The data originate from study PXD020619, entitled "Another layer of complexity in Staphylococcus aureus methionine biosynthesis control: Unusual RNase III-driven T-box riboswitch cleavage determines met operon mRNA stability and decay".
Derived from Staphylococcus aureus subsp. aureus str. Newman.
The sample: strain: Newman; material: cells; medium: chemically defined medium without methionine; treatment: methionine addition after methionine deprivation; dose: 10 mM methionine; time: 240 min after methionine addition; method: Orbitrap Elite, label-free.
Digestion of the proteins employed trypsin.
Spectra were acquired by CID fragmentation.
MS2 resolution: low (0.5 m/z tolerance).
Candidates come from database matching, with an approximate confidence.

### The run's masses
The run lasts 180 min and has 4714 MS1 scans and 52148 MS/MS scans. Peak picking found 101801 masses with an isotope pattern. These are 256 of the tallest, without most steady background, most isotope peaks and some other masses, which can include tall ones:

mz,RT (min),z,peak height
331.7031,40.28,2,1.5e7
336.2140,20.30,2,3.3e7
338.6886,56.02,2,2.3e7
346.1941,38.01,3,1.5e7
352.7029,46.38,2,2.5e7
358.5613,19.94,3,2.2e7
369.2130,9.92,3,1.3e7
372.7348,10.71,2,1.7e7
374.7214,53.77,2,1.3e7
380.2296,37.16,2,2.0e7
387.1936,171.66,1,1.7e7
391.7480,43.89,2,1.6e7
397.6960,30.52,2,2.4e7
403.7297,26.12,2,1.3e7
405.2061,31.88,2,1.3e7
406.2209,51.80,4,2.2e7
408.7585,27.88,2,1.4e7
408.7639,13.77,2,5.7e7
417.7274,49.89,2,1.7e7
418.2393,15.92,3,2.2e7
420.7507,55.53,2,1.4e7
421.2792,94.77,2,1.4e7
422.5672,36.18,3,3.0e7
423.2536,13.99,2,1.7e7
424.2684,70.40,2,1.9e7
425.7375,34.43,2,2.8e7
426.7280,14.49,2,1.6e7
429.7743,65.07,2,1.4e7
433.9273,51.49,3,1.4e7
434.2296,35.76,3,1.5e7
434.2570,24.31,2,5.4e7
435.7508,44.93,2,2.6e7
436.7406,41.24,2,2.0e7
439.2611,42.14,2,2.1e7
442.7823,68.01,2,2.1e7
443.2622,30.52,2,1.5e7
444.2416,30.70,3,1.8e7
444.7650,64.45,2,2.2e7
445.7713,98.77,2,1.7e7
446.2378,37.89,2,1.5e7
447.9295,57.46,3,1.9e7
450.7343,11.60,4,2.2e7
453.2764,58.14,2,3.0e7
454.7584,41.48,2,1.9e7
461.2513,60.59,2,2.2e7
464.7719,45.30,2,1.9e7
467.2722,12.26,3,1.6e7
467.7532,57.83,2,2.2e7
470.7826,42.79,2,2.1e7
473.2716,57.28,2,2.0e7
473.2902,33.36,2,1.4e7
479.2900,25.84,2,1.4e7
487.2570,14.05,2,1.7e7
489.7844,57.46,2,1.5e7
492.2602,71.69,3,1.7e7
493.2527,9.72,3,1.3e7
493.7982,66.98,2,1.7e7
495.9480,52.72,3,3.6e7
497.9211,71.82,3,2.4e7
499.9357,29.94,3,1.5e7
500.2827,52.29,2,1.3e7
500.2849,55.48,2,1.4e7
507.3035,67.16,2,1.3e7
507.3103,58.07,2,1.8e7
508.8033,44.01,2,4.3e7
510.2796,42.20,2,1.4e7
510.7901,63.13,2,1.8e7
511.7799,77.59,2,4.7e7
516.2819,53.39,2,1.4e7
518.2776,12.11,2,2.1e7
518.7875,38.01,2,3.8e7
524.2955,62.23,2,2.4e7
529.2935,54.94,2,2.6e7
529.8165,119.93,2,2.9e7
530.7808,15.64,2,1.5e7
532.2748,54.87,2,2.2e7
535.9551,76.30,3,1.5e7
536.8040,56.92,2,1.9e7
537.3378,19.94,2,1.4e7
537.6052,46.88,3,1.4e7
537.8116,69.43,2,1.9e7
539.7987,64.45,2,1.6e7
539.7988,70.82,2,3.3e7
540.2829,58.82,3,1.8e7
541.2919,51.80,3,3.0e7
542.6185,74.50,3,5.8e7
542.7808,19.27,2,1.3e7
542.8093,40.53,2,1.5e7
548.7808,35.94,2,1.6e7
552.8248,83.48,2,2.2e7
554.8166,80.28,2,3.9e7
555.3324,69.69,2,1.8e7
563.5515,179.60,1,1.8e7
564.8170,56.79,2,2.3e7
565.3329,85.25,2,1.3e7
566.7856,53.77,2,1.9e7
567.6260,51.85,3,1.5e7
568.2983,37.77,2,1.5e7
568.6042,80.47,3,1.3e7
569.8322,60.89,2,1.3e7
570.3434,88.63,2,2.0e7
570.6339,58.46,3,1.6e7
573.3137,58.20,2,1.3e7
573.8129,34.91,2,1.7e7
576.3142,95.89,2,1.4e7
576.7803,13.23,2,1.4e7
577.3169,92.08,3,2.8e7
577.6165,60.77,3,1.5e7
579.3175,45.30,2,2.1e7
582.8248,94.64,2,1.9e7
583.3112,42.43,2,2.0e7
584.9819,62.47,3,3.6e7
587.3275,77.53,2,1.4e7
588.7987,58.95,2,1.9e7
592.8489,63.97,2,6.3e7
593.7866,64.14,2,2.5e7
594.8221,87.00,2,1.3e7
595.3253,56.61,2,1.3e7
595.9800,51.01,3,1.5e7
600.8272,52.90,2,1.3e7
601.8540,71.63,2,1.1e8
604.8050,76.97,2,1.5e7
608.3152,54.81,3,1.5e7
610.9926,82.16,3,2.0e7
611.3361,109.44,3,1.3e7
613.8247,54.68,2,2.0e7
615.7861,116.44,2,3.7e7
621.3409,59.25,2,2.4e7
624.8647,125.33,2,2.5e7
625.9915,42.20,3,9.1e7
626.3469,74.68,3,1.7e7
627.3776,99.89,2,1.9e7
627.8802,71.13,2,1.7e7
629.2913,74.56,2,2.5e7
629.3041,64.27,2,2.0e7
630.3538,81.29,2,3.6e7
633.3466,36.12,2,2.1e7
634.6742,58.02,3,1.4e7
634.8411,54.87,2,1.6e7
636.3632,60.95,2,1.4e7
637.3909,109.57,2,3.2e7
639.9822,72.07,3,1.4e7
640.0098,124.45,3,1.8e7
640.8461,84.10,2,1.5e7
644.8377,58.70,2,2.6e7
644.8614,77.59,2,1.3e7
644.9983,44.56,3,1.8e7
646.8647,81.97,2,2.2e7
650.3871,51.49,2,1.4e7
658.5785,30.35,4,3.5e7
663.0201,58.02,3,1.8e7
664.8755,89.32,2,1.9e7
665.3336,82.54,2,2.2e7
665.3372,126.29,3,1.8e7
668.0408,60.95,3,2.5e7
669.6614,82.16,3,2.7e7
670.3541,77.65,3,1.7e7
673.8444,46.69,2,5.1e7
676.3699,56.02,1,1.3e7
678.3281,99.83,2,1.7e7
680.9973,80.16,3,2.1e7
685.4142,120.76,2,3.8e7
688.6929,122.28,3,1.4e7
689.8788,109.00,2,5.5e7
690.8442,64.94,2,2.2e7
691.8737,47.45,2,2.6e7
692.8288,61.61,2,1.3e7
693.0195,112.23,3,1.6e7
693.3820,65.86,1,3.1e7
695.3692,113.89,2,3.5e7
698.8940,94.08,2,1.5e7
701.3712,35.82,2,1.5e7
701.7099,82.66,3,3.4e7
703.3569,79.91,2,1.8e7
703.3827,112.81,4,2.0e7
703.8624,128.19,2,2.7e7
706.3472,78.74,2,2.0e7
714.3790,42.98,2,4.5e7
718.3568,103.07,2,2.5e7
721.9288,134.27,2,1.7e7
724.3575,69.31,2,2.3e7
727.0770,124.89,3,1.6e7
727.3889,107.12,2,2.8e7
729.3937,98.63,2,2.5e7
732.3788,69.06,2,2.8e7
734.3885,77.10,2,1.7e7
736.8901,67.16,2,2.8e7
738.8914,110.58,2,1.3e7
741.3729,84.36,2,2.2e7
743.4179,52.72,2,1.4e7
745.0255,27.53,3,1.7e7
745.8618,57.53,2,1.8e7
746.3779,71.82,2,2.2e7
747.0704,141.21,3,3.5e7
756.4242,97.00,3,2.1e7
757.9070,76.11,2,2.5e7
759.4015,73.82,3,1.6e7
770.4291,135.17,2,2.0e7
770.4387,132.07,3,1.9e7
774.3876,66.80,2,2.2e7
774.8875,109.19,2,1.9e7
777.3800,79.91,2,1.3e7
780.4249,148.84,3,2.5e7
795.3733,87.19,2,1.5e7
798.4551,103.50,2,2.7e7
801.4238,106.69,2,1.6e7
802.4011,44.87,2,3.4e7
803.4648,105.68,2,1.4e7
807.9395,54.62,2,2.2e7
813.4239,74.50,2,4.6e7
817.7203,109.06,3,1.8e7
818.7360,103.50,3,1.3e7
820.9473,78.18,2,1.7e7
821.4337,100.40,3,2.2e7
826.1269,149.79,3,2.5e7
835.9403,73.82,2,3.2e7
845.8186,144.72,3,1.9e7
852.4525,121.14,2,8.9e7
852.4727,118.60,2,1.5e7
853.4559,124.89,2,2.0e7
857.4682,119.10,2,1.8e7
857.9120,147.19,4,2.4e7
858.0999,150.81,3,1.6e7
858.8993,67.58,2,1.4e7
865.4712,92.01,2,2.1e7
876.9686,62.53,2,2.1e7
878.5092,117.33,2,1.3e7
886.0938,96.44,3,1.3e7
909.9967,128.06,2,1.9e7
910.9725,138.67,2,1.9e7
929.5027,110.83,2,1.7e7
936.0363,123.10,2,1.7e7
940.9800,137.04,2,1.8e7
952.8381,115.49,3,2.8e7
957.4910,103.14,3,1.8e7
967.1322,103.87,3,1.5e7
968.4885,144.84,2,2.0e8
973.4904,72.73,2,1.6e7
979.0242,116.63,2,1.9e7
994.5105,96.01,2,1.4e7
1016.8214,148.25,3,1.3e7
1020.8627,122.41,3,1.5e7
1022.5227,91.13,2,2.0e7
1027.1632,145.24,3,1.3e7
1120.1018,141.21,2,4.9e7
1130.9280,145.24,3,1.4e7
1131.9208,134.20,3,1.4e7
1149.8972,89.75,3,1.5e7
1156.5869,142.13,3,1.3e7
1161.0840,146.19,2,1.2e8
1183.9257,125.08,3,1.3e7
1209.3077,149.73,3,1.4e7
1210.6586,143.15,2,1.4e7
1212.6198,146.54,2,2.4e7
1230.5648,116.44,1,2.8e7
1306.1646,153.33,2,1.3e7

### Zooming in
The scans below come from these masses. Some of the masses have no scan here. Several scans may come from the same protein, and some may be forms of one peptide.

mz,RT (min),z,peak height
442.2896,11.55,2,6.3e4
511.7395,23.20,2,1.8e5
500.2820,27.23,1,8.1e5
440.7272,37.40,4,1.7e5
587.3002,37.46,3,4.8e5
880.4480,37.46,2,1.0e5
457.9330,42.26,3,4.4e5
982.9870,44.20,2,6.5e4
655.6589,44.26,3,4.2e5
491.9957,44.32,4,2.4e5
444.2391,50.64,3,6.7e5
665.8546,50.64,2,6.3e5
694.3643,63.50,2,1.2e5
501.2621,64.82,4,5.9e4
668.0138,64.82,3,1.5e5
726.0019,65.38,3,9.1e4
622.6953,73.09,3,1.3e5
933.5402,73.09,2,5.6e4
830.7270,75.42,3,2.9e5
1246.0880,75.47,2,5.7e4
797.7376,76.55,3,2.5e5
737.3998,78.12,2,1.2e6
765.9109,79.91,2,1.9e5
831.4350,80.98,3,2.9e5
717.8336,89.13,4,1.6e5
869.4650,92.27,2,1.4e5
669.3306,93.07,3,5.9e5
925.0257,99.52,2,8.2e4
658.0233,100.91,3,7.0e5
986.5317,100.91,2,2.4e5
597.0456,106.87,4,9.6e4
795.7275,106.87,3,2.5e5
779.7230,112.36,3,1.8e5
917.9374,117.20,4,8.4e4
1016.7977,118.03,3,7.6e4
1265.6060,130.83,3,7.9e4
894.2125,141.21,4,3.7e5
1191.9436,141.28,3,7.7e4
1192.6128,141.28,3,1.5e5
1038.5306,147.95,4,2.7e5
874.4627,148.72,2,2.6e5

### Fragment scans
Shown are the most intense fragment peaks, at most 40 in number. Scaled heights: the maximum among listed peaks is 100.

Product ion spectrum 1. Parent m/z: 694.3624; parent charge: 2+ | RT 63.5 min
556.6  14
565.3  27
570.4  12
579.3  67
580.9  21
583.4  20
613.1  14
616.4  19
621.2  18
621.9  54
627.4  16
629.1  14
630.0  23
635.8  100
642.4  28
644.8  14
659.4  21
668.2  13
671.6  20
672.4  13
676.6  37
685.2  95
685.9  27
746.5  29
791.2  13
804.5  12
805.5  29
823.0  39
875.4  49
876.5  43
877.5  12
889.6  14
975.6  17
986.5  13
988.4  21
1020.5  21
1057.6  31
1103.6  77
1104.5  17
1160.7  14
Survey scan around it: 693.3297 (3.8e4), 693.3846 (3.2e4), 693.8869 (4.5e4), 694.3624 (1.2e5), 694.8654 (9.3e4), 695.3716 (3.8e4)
Fragment ions: 583.4 y5, 746.5 y6 +Y, 875.4 y7 +E, 988.4 y8 +L, 1103.6 y9 +D, 616.4 y10++ +K, 642.4 b5, 805.5 b6 +Y, 1020.5 b8 +TN, 579.3 b9++ +H, 635.8 b10++ +L, 685.2 parent-H2O++, 1104.5 y9 iso1
Best hit: [+57.0215]-VKDLEYTNHLV (0.35); alternatively VK[+57.0215]DLEYTNHLV (0.30); alternatively VKD[+57.0215]LEYTNHLV (0.05)

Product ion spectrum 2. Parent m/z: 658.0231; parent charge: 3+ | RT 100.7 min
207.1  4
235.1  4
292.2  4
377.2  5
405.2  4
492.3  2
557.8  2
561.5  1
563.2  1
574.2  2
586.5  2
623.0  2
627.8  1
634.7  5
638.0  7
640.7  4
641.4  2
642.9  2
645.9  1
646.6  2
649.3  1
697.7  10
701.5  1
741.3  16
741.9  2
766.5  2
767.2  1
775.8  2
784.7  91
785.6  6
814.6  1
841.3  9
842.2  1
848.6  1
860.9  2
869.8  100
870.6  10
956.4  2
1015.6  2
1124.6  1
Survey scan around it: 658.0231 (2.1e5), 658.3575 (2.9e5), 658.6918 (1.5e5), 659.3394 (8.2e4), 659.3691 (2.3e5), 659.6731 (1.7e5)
Fragment ions: 1124.6 y9, 640.7 y10++ +R, 697.7 y11++ +I, 741.3 y12++ +S, 784.7 y13++ +S, 841.3 y14++ +I, 869.8 y15++ +G, 634.7 y16+++ +Y, 235.1 b2 +AY, 292.2 b3 +G, 405.2 b4 +I, 207.1 a2, 377.2 a4
Best hit: AYGISSIRPNVIDYYLK (0.99)

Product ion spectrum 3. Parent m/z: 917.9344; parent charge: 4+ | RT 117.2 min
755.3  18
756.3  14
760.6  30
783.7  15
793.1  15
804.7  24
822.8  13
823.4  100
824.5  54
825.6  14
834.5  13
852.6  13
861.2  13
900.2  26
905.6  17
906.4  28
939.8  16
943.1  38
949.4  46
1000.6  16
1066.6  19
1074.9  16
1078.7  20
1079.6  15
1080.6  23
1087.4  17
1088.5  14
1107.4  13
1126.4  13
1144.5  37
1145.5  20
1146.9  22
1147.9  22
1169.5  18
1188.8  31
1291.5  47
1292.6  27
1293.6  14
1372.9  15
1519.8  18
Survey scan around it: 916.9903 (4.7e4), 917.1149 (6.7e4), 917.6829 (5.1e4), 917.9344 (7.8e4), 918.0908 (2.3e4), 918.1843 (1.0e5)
Fragment ions: 823.4 y7, 1087.4 y9 +YT, 1144.5 y10 +G, 1291.5 y11 +F, 949.4 y16++, 1078.7 y18++ +EE, 822.8 y20+++ +FY, 1146.9 y29+++, 943.1 b16++, 755.3 b19+++ +KHL, 1188.8 b20++ +I, 1126.4 y10-H2O, 1066.6 b18-H2O++, 824.5 y7 iso1, 1088.5 y9 iso1, 1145.5 y10 iso1, 1292.6 y11 iso1
Best hit: NNSLDIKDVTTFYEEDKHLIFGYTPTC[+57.0215]GTC[+57.0215]K isolated at M+2 (0.80); alternatively NN[+0.9840]SLDIKDVTTFYEEDKHLIFGYTPTC[+57.0215]GTC[+57.0215]K isolated at M+1 (0.05)

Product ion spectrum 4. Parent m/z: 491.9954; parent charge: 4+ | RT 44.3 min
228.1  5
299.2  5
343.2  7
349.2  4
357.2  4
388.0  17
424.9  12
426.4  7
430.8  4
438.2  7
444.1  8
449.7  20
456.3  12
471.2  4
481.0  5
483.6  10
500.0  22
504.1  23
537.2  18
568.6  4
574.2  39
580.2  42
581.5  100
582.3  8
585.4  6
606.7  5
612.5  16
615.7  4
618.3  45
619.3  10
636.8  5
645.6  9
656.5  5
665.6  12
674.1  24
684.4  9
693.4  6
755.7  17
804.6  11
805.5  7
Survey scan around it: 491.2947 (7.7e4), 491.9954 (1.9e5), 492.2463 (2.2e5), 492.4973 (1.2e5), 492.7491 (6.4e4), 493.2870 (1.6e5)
Fragment ions: 343.2 y3 +PAR, 471.2 y4 +K, 426.4 y7++ +NEH, 500.0 y8++ +F, 581.5 y9++ +Y, 388.0 y9+++, 645.6 y10++ +Q, 674.1 y11++ +G, 449.7 y11+++, 755.7 y12++ +Y, 504.1 y12+++, 537.2 y13+++ +V, 580.2 y14+++ +E, 618.3 y15+++ +N, 357.2 b3 +INE, 456.3 b4 +V, 804.6 b7 +YGQ, 574.2 b14+++, 805.5 b7 iso1
Best hit: INEVYGQYFNEHKPAR (0.99)

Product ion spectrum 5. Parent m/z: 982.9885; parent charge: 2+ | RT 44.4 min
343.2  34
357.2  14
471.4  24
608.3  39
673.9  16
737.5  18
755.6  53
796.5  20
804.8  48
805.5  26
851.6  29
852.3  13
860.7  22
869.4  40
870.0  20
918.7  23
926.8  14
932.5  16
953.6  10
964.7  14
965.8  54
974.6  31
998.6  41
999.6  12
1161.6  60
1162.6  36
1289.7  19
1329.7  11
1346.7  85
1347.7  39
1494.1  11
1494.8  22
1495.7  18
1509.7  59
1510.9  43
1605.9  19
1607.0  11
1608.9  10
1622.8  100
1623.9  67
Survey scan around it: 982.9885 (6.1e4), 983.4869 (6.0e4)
The same neutral mass as scan 4, at another charge and at about the same time. Shared peaks include that scan's b3, y3, y4, y11++ and y12++.
Fragment ions: 343.2 y3 +PAR, 471.4 y4 +K, 608.3 y5 +H, 737.5 y6 +E, 851.6 y7 +N, 998.6 y8 +F, 1161.6 y9 +Y, 1289.7 y10 +Q, 1346.7 y11 +G, 673.9 y11++, 1509.7 y12 +Y, 755.6 y12++, 1608.9 y13 +V, 804.8 y13++, 869.4 y14++ +E, 926.8 y15++ +N, 357.2 b3 +INE, 1494.8 b12, 1622.8 b13 +K, 1329.7 y11-NH3 or a11, 999.6 y8 iso1, 1162.6 y9 iso1, 1347.7 y11 iso1, 1495.7 b12 iso1, 1510.9 y12 iso1, 1623.9 b13 iso1
Best hit: INEVYGQYFNEHKPAR (0.99)

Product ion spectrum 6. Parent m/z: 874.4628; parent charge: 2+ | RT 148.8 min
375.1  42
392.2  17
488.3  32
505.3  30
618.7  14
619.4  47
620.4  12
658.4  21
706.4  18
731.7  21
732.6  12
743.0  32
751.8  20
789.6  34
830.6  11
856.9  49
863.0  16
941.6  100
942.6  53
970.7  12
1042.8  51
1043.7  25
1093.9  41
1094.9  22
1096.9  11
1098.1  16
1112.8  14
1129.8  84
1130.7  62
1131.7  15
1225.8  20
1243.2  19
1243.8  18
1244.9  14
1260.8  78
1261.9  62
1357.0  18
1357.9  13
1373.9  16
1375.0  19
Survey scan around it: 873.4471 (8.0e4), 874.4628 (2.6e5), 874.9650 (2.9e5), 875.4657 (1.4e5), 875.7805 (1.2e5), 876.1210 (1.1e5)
Fragment ions: 392.2 y3 +MNK, 505.3 y4 +L, 618.7 y5 +L, 731.7 y6 +L, 941.6 y8 +PI, 1042.8 y9 +T, 1129.8 y10 +S, 1260.8 y11 +M, 1373.9 y12 +I, 751.8 y13++ +Q, 375.1 b3 +DMQ, 488.3 b4 +I, 619.4 b5 +M, 706.4 b6 +S, 1357.0 b12, 1225.8 b11-H2O, 1112.8 y10-NH3 or b10-H2O, 1243.8 b11 or y11-NH3, 620.4 b5 iso1, 732.6 y6 iso1, 942.6 y8 iso1, 1043.7 y9 iso1, 1261.9 y11 iso1, 1357.9 b12 iso1
Best hit: DMQIMSTPILLLMNK (0.99)

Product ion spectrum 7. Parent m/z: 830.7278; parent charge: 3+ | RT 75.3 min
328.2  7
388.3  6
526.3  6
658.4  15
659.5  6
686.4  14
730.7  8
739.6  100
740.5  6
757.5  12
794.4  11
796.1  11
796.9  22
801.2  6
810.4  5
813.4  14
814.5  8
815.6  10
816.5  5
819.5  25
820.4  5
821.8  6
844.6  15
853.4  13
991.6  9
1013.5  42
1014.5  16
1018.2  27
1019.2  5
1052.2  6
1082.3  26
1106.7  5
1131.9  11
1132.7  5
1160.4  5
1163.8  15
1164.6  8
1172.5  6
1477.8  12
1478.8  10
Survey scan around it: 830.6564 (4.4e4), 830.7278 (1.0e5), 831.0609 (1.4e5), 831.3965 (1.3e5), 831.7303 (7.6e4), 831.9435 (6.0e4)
Fragment ions: 388.3 y3 +IQK, 658.4 y6 +QAA, 757.5 y7 +V, 844.6 y8 +S, 991.6 y9 +F, 1106.7 y10 +D, 1477.8 y14, 739.6 y14++, 819.5 y15++ +C[+57.0215], 1018.2 y18++ +PNW, 1082.3 y19++ +K, 1131.9 y20++ +V, 328.2 b3 +NNV, 853.4 b7, 1013.5 b8 +C[+57.0215], 1052.2 b19++, 1172.5 b21++ +IQ, 810.4 y15-H2O++, 1163.8 b21-H2O++ or y11, 659.5 y6 iso1, 1014.5 b8 iso1, 1478.8 y14 iso1
Best hit: NNVKPNWC[+57.0215]PGC[+57.0215]GDFSVQAAIQK (0.99)

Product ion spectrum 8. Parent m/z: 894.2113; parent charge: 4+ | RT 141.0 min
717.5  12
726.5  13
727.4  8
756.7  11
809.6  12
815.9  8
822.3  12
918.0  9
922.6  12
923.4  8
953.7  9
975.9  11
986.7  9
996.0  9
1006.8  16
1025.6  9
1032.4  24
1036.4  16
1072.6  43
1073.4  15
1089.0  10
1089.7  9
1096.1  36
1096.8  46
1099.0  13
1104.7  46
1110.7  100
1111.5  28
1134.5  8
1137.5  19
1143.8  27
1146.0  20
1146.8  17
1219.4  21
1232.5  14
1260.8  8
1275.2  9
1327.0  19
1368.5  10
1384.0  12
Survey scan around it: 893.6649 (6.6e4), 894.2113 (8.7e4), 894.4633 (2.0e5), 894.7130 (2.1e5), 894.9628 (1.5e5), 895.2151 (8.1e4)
Fragment ions: 726.5 y6, 1025.6 y9 +DAI, 918.0 y16++, 975.9 y17++ +D, 1032.4 y18++ +I, 1089.0 y19++ +L, 1146.0 y20++ +N, 1219.4 y21++ +F, 1327.0 y23++ +SQ, 809.6 b7, 922.6 b8 +I, 756.7 b13++, 1275.2 b22++, 1368.5 b24++ +DA, 1110.7 b29+++, 727.4 y6 iso1, 923.4 b8 iso1
Best hit: HSQIETIISQFNLIDNRPESLLDAIHNNDVK (0.90)

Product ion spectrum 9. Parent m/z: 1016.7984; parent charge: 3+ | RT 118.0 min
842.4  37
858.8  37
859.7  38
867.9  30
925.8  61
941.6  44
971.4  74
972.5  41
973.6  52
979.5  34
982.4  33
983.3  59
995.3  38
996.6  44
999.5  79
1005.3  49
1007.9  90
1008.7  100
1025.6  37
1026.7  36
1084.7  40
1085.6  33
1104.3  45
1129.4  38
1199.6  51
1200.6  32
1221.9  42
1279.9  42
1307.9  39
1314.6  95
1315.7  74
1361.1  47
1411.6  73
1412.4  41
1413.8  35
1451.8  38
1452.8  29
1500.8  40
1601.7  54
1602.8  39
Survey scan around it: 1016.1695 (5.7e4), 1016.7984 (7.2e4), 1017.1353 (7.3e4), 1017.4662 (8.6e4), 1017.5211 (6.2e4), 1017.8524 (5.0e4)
Fragment ions: 842.4 y7, 971.4 y8 +E, 1084.7 y9 +I, 1199.6 y10 +D, 1314.6 y11 +D, 1413.8 y12 +V, 1500.8 y13 +S, 1601.7 y14 +T, 1221.9 y20++, 1361.1 y22++ +YD, 1411.6 y23++ +T, 983.3 b16++, 1104.3 b18++ +IE, 1451.8 b24++, 972.5 y8 iso1, 1085.6 y9 iso1, 1200.6 y10 iso1, 1315.7 y11 iso1, 1602.8 y14 iso1
Best hit: INTYDWFKEHLTSVDDIENYDSTDK (0.99)

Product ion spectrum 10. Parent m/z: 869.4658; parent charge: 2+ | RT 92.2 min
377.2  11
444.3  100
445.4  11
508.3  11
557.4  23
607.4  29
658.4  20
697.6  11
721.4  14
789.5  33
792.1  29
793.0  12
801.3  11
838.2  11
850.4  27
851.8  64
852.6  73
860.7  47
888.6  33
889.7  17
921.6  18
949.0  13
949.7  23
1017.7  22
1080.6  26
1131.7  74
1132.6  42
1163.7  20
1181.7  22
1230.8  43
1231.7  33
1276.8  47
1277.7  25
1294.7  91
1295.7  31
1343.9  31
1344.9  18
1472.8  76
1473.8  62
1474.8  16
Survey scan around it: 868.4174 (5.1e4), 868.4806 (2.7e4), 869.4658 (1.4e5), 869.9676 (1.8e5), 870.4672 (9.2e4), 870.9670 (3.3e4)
Fragment ions: 444.3 y4, 557.4 y5 +L, 658.4 y6 +T, 789.5 y7 +M, 888.6 y8 +V, 1017.7 y9 +E, 1131.7 y10 +N, 1230.8 y11 +V, 1343.9 y12 +L, 1472.8 y13 +E, 801.3 y14++ +Q, 508.3 b4, 607.4 b5 +V, 721.4 b6 +N, 850.4 b7 +E, 1080.6 b9 +VM, 1181.7 b10 +T, 1294.7 b11 +L, 792.1 y14-H2O++, 377.2 b3-H2O, 1163.7 b10-H2O, 921.6 a8, 860.7 parent-H2O++, 445.4 y4 iso1, 889.7 y8 iso1, 1132.6 y10 iso1, 1231.7 y11 iso1, 1295.7 b11 iso1, 1344.9 y12 iso1, 1473.8 y13 iso1
Best hit: HQELVNEVMTLPSIK (0.99)

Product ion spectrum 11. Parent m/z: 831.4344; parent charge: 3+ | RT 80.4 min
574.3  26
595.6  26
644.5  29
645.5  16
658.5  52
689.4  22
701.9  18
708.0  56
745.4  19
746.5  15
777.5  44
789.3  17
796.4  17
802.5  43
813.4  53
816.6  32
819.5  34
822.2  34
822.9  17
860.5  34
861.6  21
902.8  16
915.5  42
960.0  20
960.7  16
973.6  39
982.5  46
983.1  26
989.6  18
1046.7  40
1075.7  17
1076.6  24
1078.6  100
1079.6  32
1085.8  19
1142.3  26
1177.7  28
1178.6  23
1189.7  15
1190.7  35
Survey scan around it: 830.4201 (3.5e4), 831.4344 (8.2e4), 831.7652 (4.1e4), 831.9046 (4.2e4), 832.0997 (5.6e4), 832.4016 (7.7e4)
Fragment ions: 574.3 y6, 689.4 y7 +D, 802.5 y8 +I, 915.5 y9 +I, 1078.6 y10 +Y, 1177.7 y11 +V, 982.5 y18++, 1046.7 y19++ +K, 708.0 b13++, 789.3 b14++ +Y, 902.8 b16++ +II, 960.0 b17++ +D, 860.5 b8-H2O, 861.6 b8-H2O iso1, 1079.6 y10 iso1
Best hit: SSLIKGEYDANHVYIIDGAVTAR (0.90)

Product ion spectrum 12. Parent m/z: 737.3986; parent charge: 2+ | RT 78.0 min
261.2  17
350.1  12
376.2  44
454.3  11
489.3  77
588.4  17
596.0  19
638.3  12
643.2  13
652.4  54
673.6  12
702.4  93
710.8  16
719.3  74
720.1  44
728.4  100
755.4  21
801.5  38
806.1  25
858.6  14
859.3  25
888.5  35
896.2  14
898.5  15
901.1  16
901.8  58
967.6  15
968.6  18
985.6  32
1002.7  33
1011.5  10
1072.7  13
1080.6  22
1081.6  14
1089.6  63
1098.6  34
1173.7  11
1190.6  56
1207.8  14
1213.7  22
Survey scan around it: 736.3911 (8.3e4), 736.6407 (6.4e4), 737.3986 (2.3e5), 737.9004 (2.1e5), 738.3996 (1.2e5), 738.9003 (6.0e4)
Fragment ions: 261.2 y2 +NK, 376.2 y3 +D, 489.3 y4 +L, 588.4 y5 +V, 702.4 y6 +N, 801.5 y7 +V, 888.5 y8 +S, 1002.7 y9 +N, 1089.6 y10 +S, 1190.6 y11 +T, 596.0 y11++, 652.4 y12++ +L, 985.6 b10, 1098.6 b11 +L, 1213.7 b12 +D, 1173.7 y11-NH3, 454.3 b5-H2O, 755.4 b8-NH3, 967.6 b10-H2O, 968.6 b10-NH3, 1080.6 b11-H2O, 728.4 parent-H2O++
Best hit: GLLTSNSVNVLDNK (0.99)

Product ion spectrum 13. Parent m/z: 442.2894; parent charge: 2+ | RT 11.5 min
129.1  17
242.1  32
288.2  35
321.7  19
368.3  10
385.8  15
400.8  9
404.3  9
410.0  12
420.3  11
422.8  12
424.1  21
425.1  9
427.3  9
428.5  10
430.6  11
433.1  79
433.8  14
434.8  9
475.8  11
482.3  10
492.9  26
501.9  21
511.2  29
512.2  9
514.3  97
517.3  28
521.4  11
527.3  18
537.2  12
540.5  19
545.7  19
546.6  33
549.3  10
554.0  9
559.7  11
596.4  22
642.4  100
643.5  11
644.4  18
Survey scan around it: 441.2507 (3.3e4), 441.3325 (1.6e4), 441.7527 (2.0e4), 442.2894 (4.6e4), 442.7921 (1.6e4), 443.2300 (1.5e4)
Fragment ions: 288.2 y2 +LR, 514.3 y4 +PE, 642.4 y5 +K, 321.7 y5++, 385.8 y6++ +K, 242.1 b2 +LK, 596.4 b5 +KPE, 433.1 parent-H2O++, 643.5 y5 iso1
Best hit: LKKPELR (0.95)

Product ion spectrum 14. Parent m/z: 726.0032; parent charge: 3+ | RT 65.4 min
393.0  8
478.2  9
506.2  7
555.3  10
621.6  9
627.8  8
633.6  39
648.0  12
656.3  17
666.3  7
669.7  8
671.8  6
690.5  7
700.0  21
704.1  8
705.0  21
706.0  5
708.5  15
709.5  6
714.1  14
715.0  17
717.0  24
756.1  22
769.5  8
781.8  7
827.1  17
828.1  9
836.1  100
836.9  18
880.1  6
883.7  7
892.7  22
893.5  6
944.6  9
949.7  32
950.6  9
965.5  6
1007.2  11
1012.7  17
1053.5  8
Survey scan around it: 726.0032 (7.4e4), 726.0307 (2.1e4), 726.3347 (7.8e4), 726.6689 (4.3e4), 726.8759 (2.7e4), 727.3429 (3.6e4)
Fragment ions: 555.3 y4, 656.3 y5 +T, 769.5 y6 +L, 756.1 y12++, 836.1 y13++ +C[+57.0215], 892.7 y14++ +I, 949.7 y15++ +N, 633.6 y15+++, 1007.2 y16++ +D, 671.8 y16+++, 393.0 b3 +YDN, 666.3 b5 +IC[+57.0215], 648.0 b10++, 880.1 b14++, 944.6 b15++ +E, 827.1 y13-H2O++, 478.2 a4
Best hit: YDNIC[+57.0215]TNHFEILTHENR (0.99)

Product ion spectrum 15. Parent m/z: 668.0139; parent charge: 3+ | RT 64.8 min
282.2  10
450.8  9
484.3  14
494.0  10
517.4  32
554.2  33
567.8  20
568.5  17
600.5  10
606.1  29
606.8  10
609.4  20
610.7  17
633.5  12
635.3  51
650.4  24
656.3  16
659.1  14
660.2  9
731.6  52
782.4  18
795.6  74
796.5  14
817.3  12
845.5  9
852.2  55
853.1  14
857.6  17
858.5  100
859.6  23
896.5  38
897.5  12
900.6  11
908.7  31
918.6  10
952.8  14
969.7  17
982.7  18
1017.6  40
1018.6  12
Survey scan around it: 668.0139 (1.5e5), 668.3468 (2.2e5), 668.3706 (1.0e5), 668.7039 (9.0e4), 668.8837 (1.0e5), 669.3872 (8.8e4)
Fragment ions: 782.4 y6, 896.5 y7 +N, 517.4 y8++ +H, 609.4 y10++ +IA, 731.6 y12++ +DE, 795.6 y13++ +K, 852.2 y14++ +L, 568.5 y14+++, 908.7 y15++ +I, 635.3 y16+++ +S, 656.3 b6, 969.7 b9 +EIA, 610.7 b11++ +HN, 650.4 y5-NH3, 282.2 b3-H2O, 554.2 y4 or b10++, 897.5 y7 iso1
Best hit: VSILKDEIAHNDLSYER (0.99)

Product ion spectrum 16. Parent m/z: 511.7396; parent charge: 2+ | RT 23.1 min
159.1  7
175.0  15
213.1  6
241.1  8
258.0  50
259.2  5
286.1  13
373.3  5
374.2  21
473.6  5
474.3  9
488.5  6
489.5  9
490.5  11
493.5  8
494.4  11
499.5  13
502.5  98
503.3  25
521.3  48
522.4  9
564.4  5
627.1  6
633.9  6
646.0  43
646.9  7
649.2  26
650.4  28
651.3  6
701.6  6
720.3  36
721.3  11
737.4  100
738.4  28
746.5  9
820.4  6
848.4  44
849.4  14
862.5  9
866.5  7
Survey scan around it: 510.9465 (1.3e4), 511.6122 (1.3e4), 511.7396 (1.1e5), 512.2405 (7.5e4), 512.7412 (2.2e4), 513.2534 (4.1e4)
Fragment ions: no assignments
Best hit: no confident match

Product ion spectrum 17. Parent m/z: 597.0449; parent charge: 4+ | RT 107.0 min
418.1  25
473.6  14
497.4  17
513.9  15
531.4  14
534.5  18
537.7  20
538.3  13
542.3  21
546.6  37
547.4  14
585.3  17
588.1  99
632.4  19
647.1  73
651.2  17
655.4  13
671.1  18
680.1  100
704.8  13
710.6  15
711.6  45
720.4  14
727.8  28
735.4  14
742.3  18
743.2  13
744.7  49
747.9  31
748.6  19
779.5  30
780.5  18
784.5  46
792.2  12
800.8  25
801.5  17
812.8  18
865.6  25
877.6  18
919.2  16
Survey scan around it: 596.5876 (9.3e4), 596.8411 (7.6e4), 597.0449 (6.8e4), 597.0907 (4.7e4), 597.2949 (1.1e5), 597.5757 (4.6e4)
Fragment ions: 418.1 y4, 531.4 y5 +I, 632.4 y6 +T, 588.1 y11++, 727.8 b12++, 784.5 b13++ +L, 812.8 b14++ +G, 877.6 b15++ +E
Best hit: FKDGIFDYSHDELGETIASIK (0.99)

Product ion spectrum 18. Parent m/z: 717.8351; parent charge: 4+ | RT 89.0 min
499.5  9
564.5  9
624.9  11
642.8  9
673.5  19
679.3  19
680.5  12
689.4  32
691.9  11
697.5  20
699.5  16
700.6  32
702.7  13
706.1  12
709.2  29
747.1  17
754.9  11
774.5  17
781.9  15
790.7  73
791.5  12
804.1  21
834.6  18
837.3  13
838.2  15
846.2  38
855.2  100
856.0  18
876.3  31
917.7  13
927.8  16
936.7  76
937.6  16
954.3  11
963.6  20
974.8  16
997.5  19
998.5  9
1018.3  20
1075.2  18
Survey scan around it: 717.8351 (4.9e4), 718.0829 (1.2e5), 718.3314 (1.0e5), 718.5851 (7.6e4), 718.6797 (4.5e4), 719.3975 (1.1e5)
Fragment ions: 673.5 y5, 774.5 y6 +T, 697.5 y11++, 747.1 y12++ +V, 790.7 y13++ +S, 855.2 y14++ +E, 936.7 y15++ +Y, 624.9 y15+++, 1018.3 y16++ +Y, 679.3 y16+++, 1075.2 y17++ +N, 804.1 y19+++ +FL, 834.6 b7, 997.5 b8 +Y, 499.5 b8++, 917.7 b15++, 974.8 b16++ +N, 846.2 y14-H2O++, 998.5 b8 iso1
Best hit: DKDTFLNYYESVDKDNFTNQHFK (0.99)

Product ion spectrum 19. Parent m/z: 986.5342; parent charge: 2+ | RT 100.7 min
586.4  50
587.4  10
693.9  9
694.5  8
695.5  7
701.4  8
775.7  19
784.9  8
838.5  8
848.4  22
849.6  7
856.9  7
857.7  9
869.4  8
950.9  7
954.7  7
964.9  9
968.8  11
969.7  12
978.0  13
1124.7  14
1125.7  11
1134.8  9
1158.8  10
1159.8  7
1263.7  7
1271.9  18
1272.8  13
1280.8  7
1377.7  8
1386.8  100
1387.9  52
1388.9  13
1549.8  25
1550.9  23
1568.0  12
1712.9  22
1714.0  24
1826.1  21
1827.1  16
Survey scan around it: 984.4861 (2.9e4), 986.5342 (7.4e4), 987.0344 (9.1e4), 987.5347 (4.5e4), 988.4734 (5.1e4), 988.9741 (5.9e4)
Same neutral mass as scan 2, at another charge and at about the same time. Recurring here: that scan's y9, y13++ and y15++.
Fragment ions: 586.4 y4, 701.4 y5 +D, 1124.7 y9, 1280.8 y10 +R, 1568.0 y13 +SSI, 784.9 y13++, 869.4 y15++ +GI, 848.4 b8, 1158.8 b11 +PNV, 1271.9 b12 +I, 1386.8 b13 +D, 693.9 b13++, 1549.8 b14 +Y, 1712.9 b15 +Y, 856.9 b15++, 1826.1 b16 +L, 1263.7 y10-NH3, 775.7 b14++ or y13-H2O++, 587.4 y4 iso1, 849.6 b8 iso1, 1125.7 y9 iso1, 1159.8 b11 iso1, 1272.8 b12 iso1, 1387.9 b13 iso1, 1550.9 b14 iso1, 1714.0 b15 iso1, 1827.1 b16 iso1
Best hit: AYGISSIRPNVIDYYLK (0.99)

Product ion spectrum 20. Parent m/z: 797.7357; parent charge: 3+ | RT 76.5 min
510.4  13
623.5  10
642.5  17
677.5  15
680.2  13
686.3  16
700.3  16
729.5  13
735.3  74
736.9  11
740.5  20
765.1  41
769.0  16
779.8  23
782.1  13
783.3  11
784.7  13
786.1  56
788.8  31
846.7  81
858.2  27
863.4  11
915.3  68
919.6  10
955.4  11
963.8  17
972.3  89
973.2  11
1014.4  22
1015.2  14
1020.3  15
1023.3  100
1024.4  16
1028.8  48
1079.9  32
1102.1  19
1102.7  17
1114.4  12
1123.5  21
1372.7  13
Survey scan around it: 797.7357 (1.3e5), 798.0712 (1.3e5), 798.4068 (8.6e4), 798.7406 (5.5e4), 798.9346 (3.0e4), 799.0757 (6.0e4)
Fragment ions: 677.5 y6, 919.6 y8 +LE, 1372.7 y12, 765.1 y13++ +R, 846.7 y14++ +Y, 915.3 y15++ +H, 972.3 y16++ +N, 1028.8 y17++ +L, 686.3 y17+++, 1102.1 y18++ +F, 735.3 y18+++, 769.0 y19+++ +T, 700.3 b6, 863.4 b7 +Y, 623.5 b10++ +RPE, 736.9 b12++ +LN, 858.2 b14++ +LE, 1023.3 b17++ +TND, 1079.9 b18++ +I, 1123.5 b19++ +S, 510.4 b8++ or y13+++, 680.2 b11++ or y17-H2O+++
Best hit: STFLNHYRPELNLETNDISK (0.99)

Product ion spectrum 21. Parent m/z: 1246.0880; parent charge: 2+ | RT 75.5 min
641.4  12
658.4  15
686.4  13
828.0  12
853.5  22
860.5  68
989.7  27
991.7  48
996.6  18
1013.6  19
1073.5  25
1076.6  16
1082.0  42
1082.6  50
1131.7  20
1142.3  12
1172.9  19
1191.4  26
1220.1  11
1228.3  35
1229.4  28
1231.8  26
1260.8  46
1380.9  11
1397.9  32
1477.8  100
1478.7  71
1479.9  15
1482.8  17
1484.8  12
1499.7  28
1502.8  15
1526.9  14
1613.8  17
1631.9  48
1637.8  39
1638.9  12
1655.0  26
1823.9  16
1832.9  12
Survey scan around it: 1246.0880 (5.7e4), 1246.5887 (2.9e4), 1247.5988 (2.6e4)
Fragment ions: 658.4 y6, 991.7 y9 +FSV, 1380.9 y13, 1477.8 y14 +P, 1637.8 y15 +C[+57.0215], 1823.9 y16 +W, 1082.0 y19++ +KPN, 1131.7 y20++ +V, 853.5 b7, 1013.6 b8 +C[+57.0215], 1499.7 b13, 1832.9 b16 +FSV, 1172.9 b21++, 641.4 y6-NH3, 996.6 b8-NH3, 1482.8 b13-NH3, 1478.7 y14 iso1, 1638.9 y15 iso1
Best hit: NNVKPNWC[+57.0215]PGC[+57.0215]GDFSVQAAIQK isolated at M+1 (0.90)

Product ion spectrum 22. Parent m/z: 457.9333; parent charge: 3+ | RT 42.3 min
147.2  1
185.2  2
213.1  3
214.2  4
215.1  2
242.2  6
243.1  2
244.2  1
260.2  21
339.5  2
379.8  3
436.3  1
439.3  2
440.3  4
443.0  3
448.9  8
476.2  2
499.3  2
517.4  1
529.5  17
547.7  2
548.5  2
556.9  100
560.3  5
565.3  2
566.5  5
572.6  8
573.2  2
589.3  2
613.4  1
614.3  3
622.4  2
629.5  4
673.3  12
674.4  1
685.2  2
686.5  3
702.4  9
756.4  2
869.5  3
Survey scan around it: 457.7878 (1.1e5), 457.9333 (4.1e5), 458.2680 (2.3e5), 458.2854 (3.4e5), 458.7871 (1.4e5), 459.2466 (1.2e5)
Fragment ions: 260.2 y2 +LK, 673.3 y6, 614.3 y11++, 556.9 y10++ or b11++, 674.4 y6 iso1
Best hit: SGDKIPTDGKILK (0.99)

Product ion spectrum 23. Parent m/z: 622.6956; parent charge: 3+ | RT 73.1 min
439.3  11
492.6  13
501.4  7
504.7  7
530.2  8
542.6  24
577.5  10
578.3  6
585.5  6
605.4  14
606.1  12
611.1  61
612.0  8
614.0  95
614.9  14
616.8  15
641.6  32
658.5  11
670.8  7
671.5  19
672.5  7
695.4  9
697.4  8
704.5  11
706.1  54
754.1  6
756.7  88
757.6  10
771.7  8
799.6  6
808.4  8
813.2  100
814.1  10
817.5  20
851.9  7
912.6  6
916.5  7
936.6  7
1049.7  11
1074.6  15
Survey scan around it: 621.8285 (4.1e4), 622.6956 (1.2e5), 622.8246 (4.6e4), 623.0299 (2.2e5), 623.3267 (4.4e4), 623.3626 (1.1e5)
Fragment ions: 671.5 y6, 799.6 y7 +K, 912.6 y8 +I, 577.5 y10++ +LQ, 641.6 y11++ +Q, 706.1 y12++ +E, 756.7 y13++ +T, 813.2 y14++ +L, 542.6 y14+++, 585.5 b5, 439.3 b4-NH3, 695.4 b6-H2O, 808.4 b7-H2O, 936.6 b8-H2O, 1049.7 b9-H2O, 616.8 parent-H2O+++, 672.5 y6 iso1
Best hit: QLLTEQLQIKPVQAEK (0.99)

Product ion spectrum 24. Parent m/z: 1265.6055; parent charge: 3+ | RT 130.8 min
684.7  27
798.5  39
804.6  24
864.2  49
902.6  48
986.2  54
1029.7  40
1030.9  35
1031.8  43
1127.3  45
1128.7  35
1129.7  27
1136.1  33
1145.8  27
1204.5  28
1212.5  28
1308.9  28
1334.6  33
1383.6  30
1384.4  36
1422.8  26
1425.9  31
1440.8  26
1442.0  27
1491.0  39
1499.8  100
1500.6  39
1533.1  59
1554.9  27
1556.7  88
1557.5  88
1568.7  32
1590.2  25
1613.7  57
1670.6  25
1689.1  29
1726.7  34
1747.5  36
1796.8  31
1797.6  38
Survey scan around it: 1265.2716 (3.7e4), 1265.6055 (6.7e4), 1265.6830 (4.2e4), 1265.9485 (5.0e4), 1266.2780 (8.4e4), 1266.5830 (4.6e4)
Fragment ions: 902.6 y9, 1145.8 y11 +DK, 1308.9 y12 +Y, 1554.9 y14 +DM, 1726.7 y16 +TA, 864.2 y16++, 1127.3 y20++, 1212.5 y22++ +GI, 1556.7 y28++, 1613.7 y29++ +I, 798.5 b7, 1029.7 b9 +C[+57.0215]A, 1128.7 b10 +V, 1796.8 b32++, 1422.8 y13-NH3, 1383.6 b24++ or y25++, 1129.7 b10 iso1
Best hit: KAEQIIDC[+57.0215]AVEN[+0.9840]GITYFDTADMYDKGINESVVGK (0.30); alternatively KAEQIIDC[+57.0215]AVENGITYFDTADMYDKGINESVVGK isolated at M+1 (0.15); alternatively KAEQILDC[+57.0215]AVEN[+0.9840]GITYFDTADMYDKGINESVVGK (0.15)

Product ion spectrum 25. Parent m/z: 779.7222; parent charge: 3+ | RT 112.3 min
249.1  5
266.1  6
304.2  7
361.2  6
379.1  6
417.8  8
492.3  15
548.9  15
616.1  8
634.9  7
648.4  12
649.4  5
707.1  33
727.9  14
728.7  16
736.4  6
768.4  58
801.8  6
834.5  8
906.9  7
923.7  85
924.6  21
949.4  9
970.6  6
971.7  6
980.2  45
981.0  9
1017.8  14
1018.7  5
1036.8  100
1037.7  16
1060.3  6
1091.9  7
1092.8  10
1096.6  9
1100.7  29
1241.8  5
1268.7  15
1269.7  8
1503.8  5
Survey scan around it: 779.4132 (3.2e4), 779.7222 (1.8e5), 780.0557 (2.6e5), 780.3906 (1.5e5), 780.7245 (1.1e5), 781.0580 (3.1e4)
Fragment ions: 304.2 y2 +ER, 648.4 y5 +SKE, 834.5 y7 +SV, 949.4 y8 +D, 1096.6 y9 +F, 548.9 y9++, 1268.7 y11 +GD, 634.9 y11++, 727.9 y13++ +SV, 923.7 y16++ +PFF, 616.1 y16+++, 980.2 y17++ +I, 1036.8 y18++ +I, 1100.7 y19++ +Q, 266.1 b2 +HQ, 492.3 b4 +II, 736.4 b6 +PF, 970.6 b8 +FS, 1241.8 b11 +VGD, 1503.8 b13 +FD, 1017.8 b18++, 249.1 b2-NH3, 361.2 b3-H2O, 649.4 y5 iso1, 1269.7 y11 iso1
Best hit: HQIIPFFSVGDFDSVSKEER (0.99)

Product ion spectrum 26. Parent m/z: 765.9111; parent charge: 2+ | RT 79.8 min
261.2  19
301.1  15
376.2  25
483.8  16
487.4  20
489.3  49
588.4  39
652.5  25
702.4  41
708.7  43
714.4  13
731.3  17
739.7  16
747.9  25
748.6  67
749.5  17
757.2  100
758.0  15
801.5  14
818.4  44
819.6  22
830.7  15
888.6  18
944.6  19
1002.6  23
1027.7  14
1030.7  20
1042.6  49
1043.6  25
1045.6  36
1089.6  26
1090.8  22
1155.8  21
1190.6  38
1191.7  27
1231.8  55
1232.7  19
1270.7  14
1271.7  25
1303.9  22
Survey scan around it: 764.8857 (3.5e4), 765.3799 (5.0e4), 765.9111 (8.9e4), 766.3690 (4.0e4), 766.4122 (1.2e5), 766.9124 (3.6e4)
Against scan 12, this peptide measures about 57.03 Da heavier. Recurring here: that scan's y5, y6, y7, y8, y9, y10, y11 and y12++. Moved by the same mass: scan 12's b10 to 1042.6, b11 to 1155.8, b12 to 1270.7.
Fragment ions: 261.2 y2 +NK, 376.2 y3 +D, 489.3 y4 +L, 588.4 y5 +V, 702.4 y6 +N, 801.5 y7 +V, 888.6 y8 +S, 1002.6 y9 +N, 1089.6 y10 +S, 1190.6 y11 +T, 1303.9 y12 +L, 652.5 y12++, 1042.6 b10, 1155.8 b11 +L, 1270.7 b12 +D, 757.2 parent-H2O++, 1043.6 b10 iso1, 1090.8 y10 iso1, 1191.7 y11 iso1
Best hit: [+57.0215]-GLLTSNSVNVLDNK (0.75)

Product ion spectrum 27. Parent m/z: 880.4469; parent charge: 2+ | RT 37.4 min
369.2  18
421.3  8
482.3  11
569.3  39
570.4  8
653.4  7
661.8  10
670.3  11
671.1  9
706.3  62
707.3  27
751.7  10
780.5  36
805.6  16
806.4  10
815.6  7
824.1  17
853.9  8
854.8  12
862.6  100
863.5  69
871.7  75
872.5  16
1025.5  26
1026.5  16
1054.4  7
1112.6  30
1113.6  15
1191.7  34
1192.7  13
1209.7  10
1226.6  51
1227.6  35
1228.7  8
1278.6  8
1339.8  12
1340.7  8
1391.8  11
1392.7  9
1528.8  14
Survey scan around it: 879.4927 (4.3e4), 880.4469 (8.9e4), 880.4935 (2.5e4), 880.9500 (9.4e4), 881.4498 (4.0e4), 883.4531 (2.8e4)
Fragment ions: 369.2 y3 +HGR, 482.3 y4 +I, 569.3 y5 +S, 706.3 y6 +H, 805.6 y7 +V, 862.6 y8 +G, 1025.5 y9 +Y, 1112.6 y10 +S, 1226.6 y11 +N, 1339.8 y12 +I, 670.3 y12++, 780.5 y14++ +GY, 824.1 y15++ +S, 421.3 b4, 1054.4 b10, 1191.7 b11 +H, 1278.6 b12 +S, 1391.8 b13 +I, 1528.8 b14 +H, 1209.7 y11-NH3, 871.7 parent-H2O++, 570.4 y5 iso1, 707.3 y6 iso1, 806.4 y7 iso1, 863.5 y8 iso1, 1026.5 y9 iso1, 1113.6 y10 iso1, 1192.7 b11 iso1, 1227.6 y11 iso1, 1340.7 y12 iso1, 1392.7 b13 iso1
Best hit: LSGYINSYGVHSIHGR (0.99)

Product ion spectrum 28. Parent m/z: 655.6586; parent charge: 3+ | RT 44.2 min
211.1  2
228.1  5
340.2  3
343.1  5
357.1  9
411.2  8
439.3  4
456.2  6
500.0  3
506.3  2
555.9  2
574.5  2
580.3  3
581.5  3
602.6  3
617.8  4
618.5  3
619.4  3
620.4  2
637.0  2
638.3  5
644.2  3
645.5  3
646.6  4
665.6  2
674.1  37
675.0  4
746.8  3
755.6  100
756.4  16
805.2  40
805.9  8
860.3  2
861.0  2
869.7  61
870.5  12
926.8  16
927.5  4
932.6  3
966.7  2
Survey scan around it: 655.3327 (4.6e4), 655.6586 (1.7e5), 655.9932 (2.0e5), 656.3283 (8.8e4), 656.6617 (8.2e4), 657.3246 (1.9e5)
Same neutral mass as scan 4, at another charge and at about the same time. The peaks in common include that scan's b3, b4, y3, y8++, y9++, y10++, y11++ and y12++.
Fragment ions: 343.1 y3 +PAR, 500.0 y8++, 581.5 y9++ +Y, 645.5 y10++ +Q, 674.1 y11++ +G, 755.6 y12++ +Y, 805.2 y13++ +V, 869.7 y14++ +E, 926.8 y15++ +N, 357.1 b3 +INE, 456.2 b4 +V, 211.1 b2-NH3, 340.2 b3-NH3, 439.3 b4-NH3
Best hit: INEVYGQYFNEHKPAR (0.99)

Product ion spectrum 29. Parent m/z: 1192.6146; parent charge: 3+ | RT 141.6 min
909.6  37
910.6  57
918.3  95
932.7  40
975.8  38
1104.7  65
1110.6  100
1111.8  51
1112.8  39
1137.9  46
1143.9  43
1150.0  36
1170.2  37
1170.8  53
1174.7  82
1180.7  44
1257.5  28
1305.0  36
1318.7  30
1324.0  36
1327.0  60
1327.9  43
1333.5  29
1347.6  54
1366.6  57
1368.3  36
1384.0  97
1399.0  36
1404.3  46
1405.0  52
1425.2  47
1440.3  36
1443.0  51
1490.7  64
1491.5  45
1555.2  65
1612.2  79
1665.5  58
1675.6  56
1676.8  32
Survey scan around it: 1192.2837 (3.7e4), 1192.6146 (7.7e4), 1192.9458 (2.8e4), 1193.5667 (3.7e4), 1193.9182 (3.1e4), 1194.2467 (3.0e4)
Fragment ions: 910.6 y8, 975.8 y17++, 1327.0 y23++, 1384.0 y24++ +I, 1440.3 y25++ +I, 1490.7 y26++ +T, 1555.2 y27++ +E, 1612.2 y28++ +I, 1333.5 b23++, 1425.2 b25++ +AI, 1665.5 b29++, 1143.9 b30+++ +V
Best hit: HSQIETIISQFNLIDN[+0.9840]RPESLLDAIHNNDVK isolated at M+1 (0.40); alternatively HSQIETIISQFN[+0.9840]LIDNRPESLLDAIHNNDVK isolated at M+1 (0.10)

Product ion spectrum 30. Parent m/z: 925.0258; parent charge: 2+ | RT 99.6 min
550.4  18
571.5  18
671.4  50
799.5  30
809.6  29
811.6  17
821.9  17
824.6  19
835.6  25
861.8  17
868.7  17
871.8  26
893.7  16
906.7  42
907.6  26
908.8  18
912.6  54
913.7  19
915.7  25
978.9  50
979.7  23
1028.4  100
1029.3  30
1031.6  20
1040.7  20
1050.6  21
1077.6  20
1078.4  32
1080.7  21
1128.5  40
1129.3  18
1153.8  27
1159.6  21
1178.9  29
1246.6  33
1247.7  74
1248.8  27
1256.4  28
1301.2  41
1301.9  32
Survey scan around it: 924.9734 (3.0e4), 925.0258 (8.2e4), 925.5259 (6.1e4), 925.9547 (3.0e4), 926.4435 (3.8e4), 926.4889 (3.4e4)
Relative to scan 23, this peptide measures about 17.03 Da lighter. The peaks in common include that scan's y6, y7 and y8.
Fragment ions: 671.4 y6, 799.5 y7 +K, 912.6 y8 +I, 1040.7 y9 +Q, 1153.8 y10 +L, 809.6 b7, 1050.6 b9 +QI, 550.4 b5-H2O, 913.7 y8 iso1
Best hit: [-17.0265]-QLLTEQLQIKPVQAEK (0.90)

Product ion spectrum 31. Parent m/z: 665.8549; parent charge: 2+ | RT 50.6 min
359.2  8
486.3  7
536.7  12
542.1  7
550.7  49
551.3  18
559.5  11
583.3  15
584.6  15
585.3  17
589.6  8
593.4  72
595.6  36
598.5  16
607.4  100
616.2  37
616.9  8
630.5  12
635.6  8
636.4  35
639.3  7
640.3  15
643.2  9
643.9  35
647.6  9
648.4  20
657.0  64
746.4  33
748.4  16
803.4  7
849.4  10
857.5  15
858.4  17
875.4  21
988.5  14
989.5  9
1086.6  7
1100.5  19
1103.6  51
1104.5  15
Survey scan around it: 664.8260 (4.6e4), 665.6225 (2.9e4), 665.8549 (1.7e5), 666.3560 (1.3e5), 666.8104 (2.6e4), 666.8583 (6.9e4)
Fragment ions: 583.3 y5, 746.4 y6 +Y, 875.4 y7 +E, 988.5 y8 +L, 1103.6 y9 +D, 616.2 y10++ +K, 585.3 b5, 748.4 b6 +Y, 849.4 b7 +T, 1100.5 b9 +NH, 857.5 y7-H2O, 858.4 y7-NH3, 1086.6 y9-NH3, 607.4 b10++ or y10-H2O++, 657.0 parent-H2O++, 989.5 y8 iso1, 1104.5 y9 iso1
Best hit: VKDLEYTNHLV (0.99)

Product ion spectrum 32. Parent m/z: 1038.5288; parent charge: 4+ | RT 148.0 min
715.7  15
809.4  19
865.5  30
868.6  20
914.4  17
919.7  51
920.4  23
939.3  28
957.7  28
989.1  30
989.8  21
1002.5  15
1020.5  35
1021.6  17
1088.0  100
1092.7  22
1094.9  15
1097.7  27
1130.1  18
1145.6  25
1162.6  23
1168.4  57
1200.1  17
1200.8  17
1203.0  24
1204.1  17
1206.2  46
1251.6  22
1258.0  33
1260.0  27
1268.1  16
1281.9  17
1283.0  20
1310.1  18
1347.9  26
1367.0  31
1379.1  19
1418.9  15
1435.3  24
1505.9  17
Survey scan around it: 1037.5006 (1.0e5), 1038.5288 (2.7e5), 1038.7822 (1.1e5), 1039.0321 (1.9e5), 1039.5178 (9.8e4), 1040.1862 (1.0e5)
Fragment ions: 1200.8 y10, 1347.9 y11 +F, 1505.9 y13 +SA, 1088.0 y19++, 1145.6 y20++ +D, 1203.0 y21++ +D, 1310.1 y23++ +TI, 1435.3 y26++ +HGG, 1251.6 y33+++, 1281.9 b11, 989.1 b18++, 1168.4 b10 or y31+++, 1367.0 y25++ or b25++, 1418.9 y12 or b12
Best hit: LGIDHIDLYQLHGGTIDDPLDETISAFDELKQEGIIR isolated at M+1 (0.45); alternatively LGIDHIDLYQLHGGTIDDPLDETISAFDELKQ[+0.9840]EGIIR (0.20)

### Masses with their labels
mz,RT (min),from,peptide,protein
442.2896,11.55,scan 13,LKKPELR,Uncharacterized protein (A0A0H3K7T8)
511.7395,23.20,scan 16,not assigned,-
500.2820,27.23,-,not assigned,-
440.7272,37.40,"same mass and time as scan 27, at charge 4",LSGYINSYGVHSIHGR,porB
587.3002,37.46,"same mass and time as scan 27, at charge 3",LSGYINSYGVHSIHGR,porB
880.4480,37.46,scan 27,LSGYINSYGVHSIHGR,porB
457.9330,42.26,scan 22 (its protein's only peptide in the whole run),SGDKIPTDGKILK,P-type Cu(+) transporter (A0A6M1XM49) (rests on one peptide)
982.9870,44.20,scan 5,INEVYGQYFNEHKPAR,Uncharacterized protein (A0A0H3K748)
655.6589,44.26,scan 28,INEVYGQYFNEHKPAR,Uncharacterized protein (A0A0H3K748)
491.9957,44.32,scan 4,INEVYGQYFNEHKPAR,Uncharacterized protein (A0A0H3K748)
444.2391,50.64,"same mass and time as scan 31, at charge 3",VKDLEYTNHLV,Aldo/keto reductase family protein (A0A0H3K8Q3)
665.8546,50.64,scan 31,VKDLEYTNHLV,Aldo/keto reductase family protein (A0A0H3K8Q3)
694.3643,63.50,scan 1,[+57.0215]-VKDLEYTNHLV (only a guess),"Aldo/keto reductase family protein (A0A0H3K8Q3), if the peptide is right"
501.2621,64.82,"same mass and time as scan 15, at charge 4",VSILKDEIAHNDLSYER,dnaG
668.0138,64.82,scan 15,VSILKDEIAHNDLSYER,dnaG
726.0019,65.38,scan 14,YDNIC[+57.0215]TNHFEILTHENR,"Choloylglycine hydrolase:Peptidase C45, acyl-coenzyme A:6-aminopenicillanic acid acyl-transferase (A0A0H3K9G0)"
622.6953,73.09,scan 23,QLLTEQLQIKPVQAEK,Thiamine diphosphokinase (A0A0H3K8C8)
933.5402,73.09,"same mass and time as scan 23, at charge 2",QLLTEQLQIKPVQAEK,Thiamine diphosphokinase (A0A0H3K8C8)
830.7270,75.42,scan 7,NNVKPNWC[+57.0215]PGC[+57.0215]GDFSVQAAIQK,porB
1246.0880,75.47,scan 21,NNVKPNWC[+57.0215]PGC[+57.0215]GDFSVQAAIQK isolated at M+1,porB
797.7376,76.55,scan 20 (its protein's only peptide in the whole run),STFLNHYRPELNLETNDISK,rsgA (rests on one peptide)
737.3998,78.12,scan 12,GLLTSNSVNVLDNK,Aldo/keto reductase family protein (A0A0H3K8Q3)
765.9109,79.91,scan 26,[+57.0215]-GLLTSNSVNVLDNK (uncertain),"Aldo/keto reductase family protein (A0A0H3K8Q3), if the peptide is right"
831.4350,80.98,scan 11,SSLIKGEYDANHVYIIDGAVTAR,Uncharacterized protein (A0A0H3K7T8)
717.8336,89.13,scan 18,DKDTFLNYYESVDKDNFTNQHFK,dnaG
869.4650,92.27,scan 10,HQELVNEVMTLPSIK,Uncharacterized protein (A0A0H3K7T8)
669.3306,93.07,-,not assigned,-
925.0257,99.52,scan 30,[-17.0265]-QLLTEQLQIKPVQAEK,Thiamine diphosphokinase (A0A0H3K8C8)
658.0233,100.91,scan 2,AYGISSIRPNVIDYYLK,Aldo/keto reductase family protein (A0A0H3K8Q3)
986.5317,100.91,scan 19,AYGISSIRPNVIDYYLK,Aldo/keto reductase family protein (A0A0H3K8Q3)
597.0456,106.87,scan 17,FKDGIFDYSHDELGETIASIK,Aldo/keto reductase family protein (A0A0H3K8Q3)
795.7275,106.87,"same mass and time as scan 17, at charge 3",FKDGIFDYSHDELGETIASIK,Aldo/keto reductase family protein (A0A0H3K8Q3)
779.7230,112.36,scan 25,HQIIPFFSVGDFDSVSKEER,Thiamine diphosphokinase (A0A0H3K8C8)
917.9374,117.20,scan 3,NNSLDIKDVTTFYEEDKHLIFGYTPTC[+57.0215]GTC[+57.0215]K isolated at M+2 (uncertain),Uncharacterized protein (A0A0H3KBN3)
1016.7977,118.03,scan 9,INTYDWFKEHLTSVDDIENYDSTDK,porB
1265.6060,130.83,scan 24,KAEQIIDC[+57.0215]AVEN[+0.9840]GITYFDTADMYDKGINESVVGK (only a guess),"Aldo/keto reductase family protein (A0A0H3K8Q3), if the peptide is right"
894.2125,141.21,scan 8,HSQIETIISQFNLIDNRPESLLDAIHNNDVK,Aldo/keto reductase family protein (A0A0H3K8Q3)
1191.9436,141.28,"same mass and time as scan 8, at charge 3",HSQIETIISQFNLIDNRPESLLDAIHNNDVK,Aldo/keto reductase family protein (A0A0H3K8Q3)
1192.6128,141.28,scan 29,HSQIETIISQFNLIDN[+0.9840]RPESLLDAIHNNDVK isolated at M+1 (only a guess),"Aldo/keto reductase family protein (A0A0H3K8Q3), if the peptide is right"
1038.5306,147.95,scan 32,LGIDHIDLYQLHGGTIDDPLDETISAFDELKQEGIIR isolated at M+1 (only a guess),"Aldo/keto reductase family protein (A0A0H3K8Q3), if the peptide is right"
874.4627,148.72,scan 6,DMQIMSTPILLLMNK,Uncharacterized protein (A0A0H3KBN3)

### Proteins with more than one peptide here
- Scans 2, 8, 12, 17, 19 and 31: 5 peptides of Aldo/keto reductase family protein (NWMN_1408, A0A0H3K8Q3). These scans cover residues 145-192, 202-236 and 292-302 of its 302 residues. Scans 1, 24, 26, 29 and 32 may belong here too.
- Scans 3 and 6: 2 peptides of Uncharacterized protein (NWMN_0779, A0A0H3KBN3). These scans cover residues 2-32 and 63-77 of its 98 residues.
- Scans 7, 9, 21 and 27: 3 peptides of Pyruvate ferredoxin oxidoreductase, beta subunit (porB, A0A0H3KCH0). These scans cover residues 9-30, 54-69 and 205-229 of its 288 residues.
- Scans 10, 11 and 13: 3 peptides of Uncharacterized protein (NWMN_1190, A0A0H3K7T8). These scans cover residues 78-84, 170-192 and 198-212 of its 275 residues.
- Scans 15 and 18: 2 peptides of DNA primase (dnaG, O05338). These scans cover residues 372-388 and 483-505 of its 605 residues.
- Scans 23, 25 and 30: 2 peptides of Thiamine diphosphokinase (NWMN_1133, A0A0H3K8C8). These scans cover residues 38-73 of its 213 residues.